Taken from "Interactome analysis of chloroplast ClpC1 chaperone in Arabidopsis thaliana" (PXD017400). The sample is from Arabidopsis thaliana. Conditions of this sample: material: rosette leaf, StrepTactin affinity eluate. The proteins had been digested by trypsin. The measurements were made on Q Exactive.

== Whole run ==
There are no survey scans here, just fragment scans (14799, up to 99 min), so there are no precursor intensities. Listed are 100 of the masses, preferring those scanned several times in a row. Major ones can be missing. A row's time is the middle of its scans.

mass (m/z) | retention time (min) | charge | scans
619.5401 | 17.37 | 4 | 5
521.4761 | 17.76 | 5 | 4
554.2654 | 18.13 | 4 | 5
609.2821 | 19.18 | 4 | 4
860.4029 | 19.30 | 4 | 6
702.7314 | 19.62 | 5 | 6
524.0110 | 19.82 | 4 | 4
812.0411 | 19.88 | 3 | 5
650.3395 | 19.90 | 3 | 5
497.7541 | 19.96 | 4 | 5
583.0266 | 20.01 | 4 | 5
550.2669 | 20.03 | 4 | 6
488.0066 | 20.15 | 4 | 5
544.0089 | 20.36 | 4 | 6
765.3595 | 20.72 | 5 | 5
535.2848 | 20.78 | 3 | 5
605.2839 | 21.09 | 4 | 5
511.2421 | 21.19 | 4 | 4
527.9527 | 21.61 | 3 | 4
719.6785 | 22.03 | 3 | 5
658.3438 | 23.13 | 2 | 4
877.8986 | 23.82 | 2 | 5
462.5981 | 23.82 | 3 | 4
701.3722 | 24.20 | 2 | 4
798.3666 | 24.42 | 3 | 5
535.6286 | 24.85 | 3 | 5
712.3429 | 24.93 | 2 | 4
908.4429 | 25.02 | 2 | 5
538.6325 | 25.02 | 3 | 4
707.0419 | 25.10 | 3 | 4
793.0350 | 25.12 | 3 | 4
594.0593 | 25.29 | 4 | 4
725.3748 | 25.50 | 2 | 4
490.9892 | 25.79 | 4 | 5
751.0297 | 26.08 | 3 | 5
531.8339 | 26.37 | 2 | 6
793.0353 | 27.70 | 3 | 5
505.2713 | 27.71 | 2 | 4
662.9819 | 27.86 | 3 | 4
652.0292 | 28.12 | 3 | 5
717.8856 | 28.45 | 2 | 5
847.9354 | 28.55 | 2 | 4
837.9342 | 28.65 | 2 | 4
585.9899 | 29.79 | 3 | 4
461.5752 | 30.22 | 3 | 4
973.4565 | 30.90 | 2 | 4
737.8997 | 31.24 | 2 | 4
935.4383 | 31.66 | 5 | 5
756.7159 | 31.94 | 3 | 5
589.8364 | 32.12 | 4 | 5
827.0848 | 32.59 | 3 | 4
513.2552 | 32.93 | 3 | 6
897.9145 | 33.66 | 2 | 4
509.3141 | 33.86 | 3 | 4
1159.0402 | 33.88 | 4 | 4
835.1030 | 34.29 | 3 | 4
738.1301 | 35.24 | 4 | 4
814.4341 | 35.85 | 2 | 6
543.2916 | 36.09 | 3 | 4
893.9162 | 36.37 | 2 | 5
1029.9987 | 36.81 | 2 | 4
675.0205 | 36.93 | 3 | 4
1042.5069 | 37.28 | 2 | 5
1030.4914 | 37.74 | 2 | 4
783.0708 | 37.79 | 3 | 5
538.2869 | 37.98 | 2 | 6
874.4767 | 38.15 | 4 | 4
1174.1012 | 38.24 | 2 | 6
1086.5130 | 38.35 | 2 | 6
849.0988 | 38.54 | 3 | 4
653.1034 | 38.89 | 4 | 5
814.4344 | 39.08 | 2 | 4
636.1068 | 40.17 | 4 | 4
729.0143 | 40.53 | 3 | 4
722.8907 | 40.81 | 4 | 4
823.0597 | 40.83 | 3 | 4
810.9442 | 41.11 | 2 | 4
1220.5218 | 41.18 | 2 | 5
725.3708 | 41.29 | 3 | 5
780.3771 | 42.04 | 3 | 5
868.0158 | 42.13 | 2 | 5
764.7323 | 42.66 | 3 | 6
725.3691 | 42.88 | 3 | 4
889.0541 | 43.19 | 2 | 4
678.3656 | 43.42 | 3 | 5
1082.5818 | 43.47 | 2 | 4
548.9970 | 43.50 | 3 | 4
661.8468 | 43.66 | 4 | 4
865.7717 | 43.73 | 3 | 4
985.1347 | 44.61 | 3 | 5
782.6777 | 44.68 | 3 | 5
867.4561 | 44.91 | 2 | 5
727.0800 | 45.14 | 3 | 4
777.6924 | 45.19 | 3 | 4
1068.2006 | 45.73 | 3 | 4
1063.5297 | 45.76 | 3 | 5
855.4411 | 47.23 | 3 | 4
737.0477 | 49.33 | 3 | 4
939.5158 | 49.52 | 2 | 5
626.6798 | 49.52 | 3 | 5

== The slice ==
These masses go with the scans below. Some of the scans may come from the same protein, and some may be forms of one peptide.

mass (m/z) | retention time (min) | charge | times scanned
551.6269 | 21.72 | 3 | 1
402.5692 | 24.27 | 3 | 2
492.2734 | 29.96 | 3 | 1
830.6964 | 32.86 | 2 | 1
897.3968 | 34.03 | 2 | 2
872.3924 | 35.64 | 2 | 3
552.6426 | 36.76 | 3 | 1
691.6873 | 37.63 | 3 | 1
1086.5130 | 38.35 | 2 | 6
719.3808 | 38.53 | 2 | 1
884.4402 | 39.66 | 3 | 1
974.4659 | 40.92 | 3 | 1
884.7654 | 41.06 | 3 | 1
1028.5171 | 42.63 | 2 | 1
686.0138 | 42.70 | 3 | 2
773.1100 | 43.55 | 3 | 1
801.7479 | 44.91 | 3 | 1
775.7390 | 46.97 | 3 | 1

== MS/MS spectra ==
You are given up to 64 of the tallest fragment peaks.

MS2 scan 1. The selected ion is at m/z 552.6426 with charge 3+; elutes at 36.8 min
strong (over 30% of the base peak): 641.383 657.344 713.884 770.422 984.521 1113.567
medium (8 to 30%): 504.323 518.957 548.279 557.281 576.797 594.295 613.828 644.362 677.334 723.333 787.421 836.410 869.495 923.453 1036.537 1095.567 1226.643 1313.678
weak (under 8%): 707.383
Assigned peaks: 504.323 y4; 518.957 y13+++; 548.279 y9-H2O++; 557.281 y9++; 576.797 b10++; 613.828 y10++; 641.383 y5; 657.344 y11++; 713.884 y12++; 770.422 y6; 787.421 b7; 869.495 y7; 984.521 y8; 1113.567 y9; 1226.643 y10; 1313.678 y11
Matches:
- TKLSIEDVEHLLMK, probability 99%
Protein: 26S proteasome non-ATPase regulatory subunit 13 homolog A (RPN9A, Q8RWF0) (or a close relative)

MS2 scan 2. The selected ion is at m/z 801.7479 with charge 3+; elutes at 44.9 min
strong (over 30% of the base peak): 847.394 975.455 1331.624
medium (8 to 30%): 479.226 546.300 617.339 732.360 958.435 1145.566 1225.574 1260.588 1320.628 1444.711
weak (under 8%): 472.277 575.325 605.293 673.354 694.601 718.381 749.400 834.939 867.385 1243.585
Assigned peaks: 479.226 y9-H2O++; 546.300 y5; 605.293 b6; 617.339 y6; 718.381 b7; 732.360 y7; 847.394 y8; 958.435 y9-NH3; 975.455 y9; 1145.566 y11; 1260.588 y12; 1331.624 y13; 1444.711 y14
Matches:
- AAELYGLQILADGIQDDAGNVTR, probability 99%
Protein: Arogenate dehydratase 5, chloroplastic (ADT5, Q9FNJ8)

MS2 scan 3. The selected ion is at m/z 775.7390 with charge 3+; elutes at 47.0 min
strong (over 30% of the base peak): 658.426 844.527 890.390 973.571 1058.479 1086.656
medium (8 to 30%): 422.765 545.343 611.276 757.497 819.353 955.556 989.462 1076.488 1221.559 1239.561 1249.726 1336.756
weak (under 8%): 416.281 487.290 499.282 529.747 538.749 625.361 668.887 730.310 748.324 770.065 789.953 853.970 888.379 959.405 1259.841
Assigned peaks: 422.765 y7++; 487.290 y8++; 529.747 b10-H2O++; 538.749 b10++; 545.343 y4; 611.276 b11-H2O++; 625.361 y10++; 658.426 y5; 668.887 y11++; 730.310 b6-H2O; 748.324 b6; 757.497 y6; 770.065 precursor-NH3+++; 819.353 b7; 844.527 y7; 853.970 y15++; 890.390 b8; 955.556 y8-H2O; 973.571 y8; 989.462 b9; 1058.479 b10-H2O; 1076.488 b10; 1086.656 y9; 1221.559 b11-H2O; 1239.561 b11; 1249.726 y10; 1336.756 y11
Matches:
- (pyro)-QYSEKEAAVSYLESVIEKLR, probability 99%
Protein: 26S proteasome non-ATPase regulatory subunit 13 homolog A (RPN9A, Q8RWF0)

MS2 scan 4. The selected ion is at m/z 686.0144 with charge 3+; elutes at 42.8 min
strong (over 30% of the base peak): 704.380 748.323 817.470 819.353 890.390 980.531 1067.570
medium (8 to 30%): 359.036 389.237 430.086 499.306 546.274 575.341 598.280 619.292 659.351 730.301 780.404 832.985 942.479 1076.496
Compared with scan 3, the neutral mass is about 269.17 Da lighter. Shared peaks include that scan's b6, b7, b8 and b10. Moved by the same mass: that scan's y7 to 575.341 (y5 here), y9 to 817.470 (y7 here), y10 to 980.531 (y8 here), y11 to 1067.570 (y9 here).
Assigned peaks: 389.237 y3; 575.341 y5; 704.380 y6; 730.301 b6-H2O; 748.323 b6; 817.470 y7; 819.353 b7; 890.390 b8; 980.531 y8; 1067.570 y9; 1076.496 b10
Matches:
- (pyro)-QYSEKEAAVSYLESVIEK, probability 99%
Protein: 26S proteasome non-ATPase regulatory subunit 13 homolog A (RPN9A, Q8RWF0)

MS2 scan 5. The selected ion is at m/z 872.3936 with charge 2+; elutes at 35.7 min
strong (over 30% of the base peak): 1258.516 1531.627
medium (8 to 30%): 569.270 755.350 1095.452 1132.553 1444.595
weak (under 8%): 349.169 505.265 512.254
Assigned peaks: 569.270 y5; 755.350 y6; 1095.452 y9; 1258.516 y10; 1444.595 y11; 1531.627 y12
Matches:
- LVSWYD(-h2o)NEWGYSSR, probability 65%
- LVSWYDNE(-h2o)WGYSSR, probability 25%
Protein: Glyceraldehyde-3-phosphate dehydrogenase GAPC2, cytosolic (GAPC2, Q9FX54) (or a close relative)

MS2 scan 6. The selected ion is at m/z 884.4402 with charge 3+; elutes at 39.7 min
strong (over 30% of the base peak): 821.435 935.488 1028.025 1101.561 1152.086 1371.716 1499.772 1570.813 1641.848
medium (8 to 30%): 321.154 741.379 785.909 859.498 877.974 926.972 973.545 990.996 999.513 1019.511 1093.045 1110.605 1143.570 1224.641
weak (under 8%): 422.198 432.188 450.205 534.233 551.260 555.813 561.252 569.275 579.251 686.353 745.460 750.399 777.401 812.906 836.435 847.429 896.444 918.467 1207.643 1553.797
Assigned peaks: 432.188 b5-H2O; 450.205 b5; 555.813 y10++; 579.251 b6-H2O; 686.353 y12++; 741.379 y13-H2O++; 745.460 y7; 750.399 y13++; 777.401 y14-NH3++; 785.909 y14++; 812.906 y15-NH3++; 821.435 y15++; 859.498 y8; 877.974 y16++; 926.972 y17-NH3++; 935.488 y17++; 973.545 y9; 990.996 y18-NH3++; 999.513 y18++; 1019.511 y19-NH3++; 1028.025 y19++; 1093.045 y20-NH3++; 1101.561 y20++; 1110.605 y10; 1143.570 y21-NH3++; 1152.086 y21++; 1224.641 y11; 1371.716 y12; 1499.772 y13; 1553.797 y14-NH3; 1570.813 y14; 1641.848 y15
Matches:
- GAGYTFGQDIAAQFNHNNGLSLISR, probability 99%
Protein: Serine/threonine-protein phosphatase PP2A-2 catalytic subunit (PP2A2, Q07098)

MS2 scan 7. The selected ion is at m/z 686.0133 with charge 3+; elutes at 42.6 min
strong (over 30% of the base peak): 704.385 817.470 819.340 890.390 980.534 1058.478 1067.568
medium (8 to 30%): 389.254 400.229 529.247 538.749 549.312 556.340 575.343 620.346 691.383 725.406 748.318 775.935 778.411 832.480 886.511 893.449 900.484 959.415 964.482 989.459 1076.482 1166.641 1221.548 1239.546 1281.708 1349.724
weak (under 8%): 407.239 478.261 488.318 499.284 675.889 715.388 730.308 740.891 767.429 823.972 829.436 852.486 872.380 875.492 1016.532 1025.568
Same precursor as scan 4 and at about the same time. Shared peaks include that scan's b6, b8, b10, y5, y6, y7, y8 and y9.
Assigned peaks: 400.229 y7-H2O++; 538.749 b10++; 575.343 y5; 704.385 y6; 730.308 b6-H2O; 748.318 b6; 817.470 y7; 872.380 b8-H2O; 890.390 b8; 964.482 y17-NH3++; 980.534 y8; 989.459 b9; 1058.478 b10-H2O; 1067.568 y9; 1076.482 b10; 1166.641 y10; 1221.548 b11-H2O; 1239.546 b11
Matches:
- (pyro)-QYSEKEAAVSYLESVIEK, probability 90%
Protein: 26S proteasome non-ATPase regulatory subunit 13 homolog A (RPN9A, Q8RWF0)
Probably co-isolated: LTAFELVHEKIPATLIADSAAAALM(ox)K/4 at m/z 685.88, with 549.312 y5; 620.346 y6; 691.383 y7; 778.411 y8; 893.449 y9

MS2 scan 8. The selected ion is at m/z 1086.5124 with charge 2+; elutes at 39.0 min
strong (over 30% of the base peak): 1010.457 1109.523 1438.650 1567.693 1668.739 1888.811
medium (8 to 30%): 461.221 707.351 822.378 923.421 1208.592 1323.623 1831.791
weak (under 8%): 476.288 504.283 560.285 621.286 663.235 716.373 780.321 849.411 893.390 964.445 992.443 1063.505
Assigned peaks: 476.288 a5; 504.283 b5; 560.285 y5; 707.351 y6; 716.373 b7-H2O; 822.378 y7; 849.411 b8; 923.421 y8; 964.445 b9; 992.443 y9-H2O; 1010.457 y9; 1063.505 b10; 1109.523 y10; 1208.592 y11; 1323.623 y12; 1438.650 y13; 1567.693 y14; 1668.739 y15; 1831.791 y16; 1888.811 y17
Matches:
- GILGYTEDDVVSTDFVGDNR, probability 99%
Protein: Glyceraldehyde-3-phosphate dehydrogenase GAPC2, cytosolic (GAPC2, Q9FX54) (or a close relative)

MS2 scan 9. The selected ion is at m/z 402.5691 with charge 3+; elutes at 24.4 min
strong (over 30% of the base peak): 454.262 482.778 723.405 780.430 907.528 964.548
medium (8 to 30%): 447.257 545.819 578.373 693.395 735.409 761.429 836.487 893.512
Assigned peaks: 447.257 y7++; 482.778 y8++; 578.373 y4; 693.395 y5; 780.430 y6; 893.512 y7; 964.548 y8
Matches:
- AGIALSDK(cam)FVK, probability 60%
- AGIALSDKFVK(cam), probability 5%
- another sequence or form, probability 35%
Protein: Glyceraldehyde-3-phosphate dehydrogenase GAPC2, cytosolic (GAPC2, Q9FX54) (or a close relative), if the peptide is right

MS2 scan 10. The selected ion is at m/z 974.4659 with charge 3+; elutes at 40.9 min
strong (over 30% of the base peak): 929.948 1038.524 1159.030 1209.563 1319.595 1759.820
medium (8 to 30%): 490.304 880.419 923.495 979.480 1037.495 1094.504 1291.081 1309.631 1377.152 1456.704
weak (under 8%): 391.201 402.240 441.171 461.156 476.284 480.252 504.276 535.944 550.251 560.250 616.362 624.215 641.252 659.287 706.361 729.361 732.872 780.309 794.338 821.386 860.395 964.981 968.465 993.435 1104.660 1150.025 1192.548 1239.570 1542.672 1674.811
Relative to scan 8, this peptide measures about 749.37 Da heavier. Recurring here: scan 8's b5. Moved by the same mass: that scan's y5 to 1309.631 (y12 here), y6 to 1456.704 (y13 here), y9 to 1759.820 (y16 here).
Assigned peaks: 476.284 a5; 480.252 y4; 504.276 b5; 880.419 y16++; 923.495 y8; 929.948 y17++; 968.465 precursor-H2O+++; 979.480 y18++; 1038.524 y9; 1094.504 y20++; 1150.025 y21-H2O++; 1159.030 y21++; 1192.548 y11-H2O; 1209.563 y22++; 1291.081 y23++; 1309.631 y12; 1319.595 y24++; 1456.704 y13; 1759.820 y16
Matches:
- GILGYTEDDVVSTDFVGDN(deam)RSSIFDAK, probability 98%
Protein: Glyceraldehyde-3-phosphate dehydrogenase GAPC2, cytosolic (GAPC2, Q9FX54) (or a close relative)

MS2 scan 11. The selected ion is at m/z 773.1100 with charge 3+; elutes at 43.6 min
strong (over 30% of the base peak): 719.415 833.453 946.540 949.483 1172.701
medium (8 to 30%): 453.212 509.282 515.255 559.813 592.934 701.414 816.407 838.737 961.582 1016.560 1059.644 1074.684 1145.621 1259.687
Assigned peaks: 515.255 b9-NH3++; 719.415 y7; 833.453 y8; 946.540 y9; 949.483 b8; 1145.621 b10; 1172.701 y11
Matches:
- LLEMGYKNPVLLLNPLGGFTK, probability 90%
Protein: ATP sulfurylase 4, chloroplastic (APS4, Q9S7D8)

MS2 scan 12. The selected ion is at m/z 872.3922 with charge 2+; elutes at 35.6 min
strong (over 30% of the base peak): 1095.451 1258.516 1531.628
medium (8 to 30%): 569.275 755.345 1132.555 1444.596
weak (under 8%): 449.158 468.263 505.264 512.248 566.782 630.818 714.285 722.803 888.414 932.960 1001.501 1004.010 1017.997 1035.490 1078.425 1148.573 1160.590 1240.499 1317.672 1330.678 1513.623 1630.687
Assigned peaks: 468.263 b4-H2O; 512.248 y4; 569.275 y5; 714.285 y11-NH3++; 722.803 y11++; 755.345 y6; 1078.425 y9-NH3; 1095.451 y9; 1240.499 y10-H2O; 1258.516 y10; 1444.596 y11; 1513.623 y12-H2O; 1531.628 y12; 1630.687 y13
Matches:
- LVSWYD(-h2o)NEWGYSSR, probability 60%
- LVSWYDNE(-h2o)WGYSSR, probability 25%
Protein: Glyceraldehyde-3-phosphate dehydrogenase GAPC2, cytosolic (GAPC2, Q9FX54) (or a close relative)

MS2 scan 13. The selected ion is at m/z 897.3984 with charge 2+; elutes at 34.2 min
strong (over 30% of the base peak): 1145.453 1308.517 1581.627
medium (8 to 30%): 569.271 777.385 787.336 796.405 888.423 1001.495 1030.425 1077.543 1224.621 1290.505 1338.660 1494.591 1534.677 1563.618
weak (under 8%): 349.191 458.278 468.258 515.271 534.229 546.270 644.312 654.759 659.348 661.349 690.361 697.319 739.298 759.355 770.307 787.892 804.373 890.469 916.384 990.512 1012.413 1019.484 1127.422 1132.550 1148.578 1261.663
Assigned peaks: 468.258 b4-H2O; 569.271 y5; 654.759 y10++; 739.298 y11-NH3++; 770.307 y6-NH3; 787.336 y6; 916.384 y7; 1012.413 y8-H2O; 1030.425 y8; 1127.422 y9-H2O; 1145.453 y9; 1290.505 y10-H2O; 1308.517 y10; 1494.591 y11; 1563.618 y12-H2O; 1581.627 y12
Matches:
- LVSWYDNEW(diox)GYSSR, probability 90%
Protein: Glyceraldehyde-3-phosphate dehydrogenase GAPC2, cytosolic (GAPC2, Q9FX54) (or a close relative)

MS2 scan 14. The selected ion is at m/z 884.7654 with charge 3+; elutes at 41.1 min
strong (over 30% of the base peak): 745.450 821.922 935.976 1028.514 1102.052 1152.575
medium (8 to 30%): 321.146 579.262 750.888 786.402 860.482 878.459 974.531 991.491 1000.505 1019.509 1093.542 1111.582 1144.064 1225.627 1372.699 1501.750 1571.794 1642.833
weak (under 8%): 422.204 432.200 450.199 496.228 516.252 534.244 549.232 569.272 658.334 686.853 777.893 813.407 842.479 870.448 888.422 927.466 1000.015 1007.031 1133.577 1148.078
Against scan 6, this peptide measures about 0.98 Da heavier. The peaks in common include that scan's b5 and y7. Shifted by that mass: that scan's y8 to 860.482, y9 to 974.531, y10 to 1111.582, y11 to 1225.627, y12 to 1372.699.
Assigned peaks: 422.204 a5; 450.199 b5; 579.262 b6-H2O; 686.853 y12++; 745.450 y7; 750.888 y13++; 777.893 y14-NH3++; 786.402 y14++; 813.407 y15-NH3++; 821.922 y15++; 842.479 y8-H2O; 860.482 y8; 878.459 y16++; 927.466 y17-NH3++; 935.976 y17++; 974.531 y9; 991.491 y18-NH3++; 1000.015 y18++; 1019.509 y19-H2O++; 1028.514 y19++; 1093.542 y20-NH3++; 1102.052 y20++; 1111.582 y10; 1144.064 y21-NH3++; 1152.575 y21++; 1225.627 y11; 1372.699 y12; 1571.794 y14; 1642.833 y15
Matches:
- GAGYTFGQDIAAQFNHNN(deam)GLSLISR, probability 98%
Protein: Serine/threonine-protein phosphatase PP2A-2 catalytic subunit (PP2A2, Q07098)

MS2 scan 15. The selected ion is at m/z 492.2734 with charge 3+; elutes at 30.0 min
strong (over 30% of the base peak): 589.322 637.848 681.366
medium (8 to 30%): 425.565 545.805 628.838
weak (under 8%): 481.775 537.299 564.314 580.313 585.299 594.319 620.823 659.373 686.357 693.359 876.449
Assigned peaks: 425.565 y10+++; 481.775 y7++; 545.805 y8++; 564.314 y4; 580.313 y9-H2O++; 585.299 b10-H2O++; 589.322 y9++; 628.838 y10-H2O++; 637.848 y10++; 681.366 y11++; 693.359 y5
Matches:
- LSPSQLREEFIR, probability 99%
Protein: ATP sulfurylase 4, chloroplastic (APS4, Q9S7D8)

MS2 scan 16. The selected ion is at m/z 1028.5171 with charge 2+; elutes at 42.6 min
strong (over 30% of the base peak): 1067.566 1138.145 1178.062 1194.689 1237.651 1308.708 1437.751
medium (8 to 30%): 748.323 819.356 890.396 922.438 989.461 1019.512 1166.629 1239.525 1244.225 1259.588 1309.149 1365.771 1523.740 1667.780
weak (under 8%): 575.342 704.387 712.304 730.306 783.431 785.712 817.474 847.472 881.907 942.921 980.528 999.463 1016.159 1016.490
Same neutral mass as scan 7, in a different charge state and at about the same time. Recurring here: scan 7's b8, b9, y5, y6, y7, y8, y9 and y10.
Assigned peaks: 575.342 y5; 704.387 y6; 730.306 b6-H2O; 748.323 b6; 783.431 y14++; 817.474 y7; 819.356 b7; 890.396 b8; 980.528 y8; 989.461 b9; 1019.512 precursor-H2O++; 1067.566 y9; 1166.629 y10; 1237.651 y11; 1308.708 y12; 1437.751 y13; 1667.780 b15
Matches:
- (pyro)-QYSEKEAAVSYLESVIEK, probability 99%
Protein: 26S proteasome non-ATPase regulatory subunit 13 homolog A (RPN9A, Q8RWF0)

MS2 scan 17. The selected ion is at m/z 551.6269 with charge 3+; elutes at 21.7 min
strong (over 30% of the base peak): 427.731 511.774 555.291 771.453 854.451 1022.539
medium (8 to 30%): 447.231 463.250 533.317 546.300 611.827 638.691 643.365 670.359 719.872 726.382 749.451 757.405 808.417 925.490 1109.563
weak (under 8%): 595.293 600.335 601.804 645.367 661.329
Assigned peaks: 427.731 y8++; 463.250 y9++; 511.774 y10++; 555.291 y11++; 611.827 y12++; 670.359 y6; 719.872 y14++; 757.405 y7; 854.451 y8; 925.490 y9; 1022.539 y10; 1109.563 y11
Matches:
- TITDLSPAPSHGSTLR, probability 99%
Protein: Arogenate dehydratase 5, chloroplastic (ADT5, Q9FNJ8)

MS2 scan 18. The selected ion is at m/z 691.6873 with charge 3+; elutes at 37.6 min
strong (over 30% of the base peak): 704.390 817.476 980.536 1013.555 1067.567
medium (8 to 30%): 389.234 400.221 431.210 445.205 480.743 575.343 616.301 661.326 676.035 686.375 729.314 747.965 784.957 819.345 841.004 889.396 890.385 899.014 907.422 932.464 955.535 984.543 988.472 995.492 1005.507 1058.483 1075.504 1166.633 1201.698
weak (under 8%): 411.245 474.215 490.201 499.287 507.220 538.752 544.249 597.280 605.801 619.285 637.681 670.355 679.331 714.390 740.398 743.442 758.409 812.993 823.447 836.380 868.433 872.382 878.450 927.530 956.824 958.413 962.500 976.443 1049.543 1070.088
Relative to scan 4, the neutral mass is about 17.02 Da heavier. Shared peaks include scan 4's y3, y5, y6, y7, y8 and y9. Moved by the same mass: scan 4's b7 to 836.380, b8 to 907.422.
Assigned peaks: 389.234 y3; 400.221 int(KEAA); 445.205 b8-H2O++; 490.201 b4-H2O; 538.752 b10-NH3++; 575.343 y5; 619.285 b5-NH3; 686.375 y6-H2O; 704.390 y6; 817.476 y7; 819.345 b7-NH3; 836.380 b7; 889.396 b8-H2O; 890.385 b8-NH3; 907.422 b8; 980.536 y8; 988.472 b9-H2O; 1049.543 y9-H2O; 1067.567 y9; 1075.504 b10-H2O; 1166.633 y10
Matches:
- QYSEKEAAVSYLESVIEK, probability 90%
Protein: 26S proteasome non-ATPase regulatory subunit 13 homolog A (RPN9A, Q8RWF0)

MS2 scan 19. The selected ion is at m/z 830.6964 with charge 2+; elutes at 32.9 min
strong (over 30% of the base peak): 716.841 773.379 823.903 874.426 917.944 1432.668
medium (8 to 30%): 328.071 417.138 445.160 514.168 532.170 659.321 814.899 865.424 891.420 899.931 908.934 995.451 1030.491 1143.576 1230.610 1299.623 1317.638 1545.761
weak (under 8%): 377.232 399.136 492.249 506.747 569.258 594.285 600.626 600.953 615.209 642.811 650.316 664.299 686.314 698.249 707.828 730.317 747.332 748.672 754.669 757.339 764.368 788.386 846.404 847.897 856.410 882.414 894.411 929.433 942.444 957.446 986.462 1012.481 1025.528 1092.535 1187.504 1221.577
Assigned peaks: no ion series assigned
Matches: no reliable match

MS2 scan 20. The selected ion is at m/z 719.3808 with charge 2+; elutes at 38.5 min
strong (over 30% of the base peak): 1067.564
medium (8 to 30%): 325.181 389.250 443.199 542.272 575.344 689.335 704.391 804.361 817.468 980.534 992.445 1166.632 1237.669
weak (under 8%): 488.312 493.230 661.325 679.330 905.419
Compared with scan 18, the neutral mass is about 635.29 Da lighter. Shared peaks include that scan's y5, y6, y7, y8, y9 and y10.
Assigned peaks: 488.312 y4; 493.230 int(SYLE); 575.344 y5; 704.391 y6; 817.468 y7; 980.534 y8; 1067.564 y9; 1166.632 y10; 1237.669 y11
Matches:
- EAAVSYLESVIEK, probability 99%
Protein: 26S proteasome non-ATPase regulatory subunit 13 homolog A (RPN9A, Q8RWF0)

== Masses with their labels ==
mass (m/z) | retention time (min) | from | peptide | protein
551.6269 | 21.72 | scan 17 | TITDLSPAPSHGSTLR | ADT5
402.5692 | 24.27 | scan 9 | AGIALSDK(cam)FVK (uncertain) | GAPC2 (or a close relative), if the peptide is right
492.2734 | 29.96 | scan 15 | LSPSQLREEFIR | APS4
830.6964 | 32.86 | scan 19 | unknown | -
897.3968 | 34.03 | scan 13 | LVSWYDNEW(diox)GYSSR | GAPC2 (or a close relative)
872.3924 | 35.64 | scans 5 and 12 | LVSWYD(-h2o)NEWGYSSR (site uncertain) | GAPC2 (or a close relative)
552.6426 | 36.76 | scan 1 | TKLSIEDVEHLLMK | RPN9A (or a close relative)
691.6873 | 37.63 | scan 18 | QYSEKEAAVSYLESVIEK | RPN9A
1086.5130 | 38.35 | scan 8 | GILGYTEDDVVSTDFVGDNR | GAPC2 (or a close relative)
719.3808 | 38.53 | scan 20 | EAAVSYLESVIEK | RPN9A
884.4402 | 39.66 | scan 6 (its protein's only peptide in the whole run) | GAGYTFGQDIAAQFNHNNGLSLISR | PP2A2 (rests on one peptide)
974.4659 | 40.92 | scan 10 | GILGYTEDDVVSTDFVGDN(deam)RSSIFDAK | GAPC2 (or a close relative)
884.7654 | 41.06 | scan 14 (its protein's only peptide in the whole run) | GAGYTFGQDIAAQFNHNN(deam)GLSLISR | PP2A2 (rests on one peptide)
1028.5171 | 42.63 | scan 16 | (pyro)-QYSEKEAAVSYLESVIEK | RPN9A
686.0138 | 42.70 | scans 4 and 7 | (pyro)-QYSEKEAAVSYLESVIEK | RPN9A
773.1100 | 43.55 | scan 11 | LLEMGYKNPVLLLNPLGGFTK | APS4
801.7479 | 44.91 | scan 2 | AAELYGLQILADGIQDDAGNVTR | ADT5
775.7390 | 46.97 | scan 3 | (pyro)-QYSEKEAAVSYLESVIEKLR | RPN9A

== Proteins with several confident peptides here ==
- Scans 1, 3, 4, 7, 16, 18 and 20: 4 peptides of 26S proteasome non-ATPase regulatory subunit 13 homolog A (RPN9A, Q8RWF0). These scans cover residues 85-104 and 309-322 of its 386 residues. 1 of the peptides could also come from a close relative.
- Scans 2 and 17: 2 peptides of Arogenate dehydratase 5, chloroplastic (ADT5, Q9FNJ8). These scans cover residues 112-127 and 276-298 of its 425 residues.
- Scans 5, 8, 10, 12 and 13: 3 peptides of Glyceraldehyde-3-phosphate dehydrogenase GAPC2, cytosolic (GAPC2, Q9FX54). These scans cover residues 276-302 and 314-327 of its 338 residues. Each could also come from a close relative. Scan 9 may belong here too.
- Scans 11 and 15: 2 peptides of ATP sulfurylase 4, chloroplastic (APS4, Q9S7D8). These scans cover residues 230-241 and 271-291 of its 469 residues.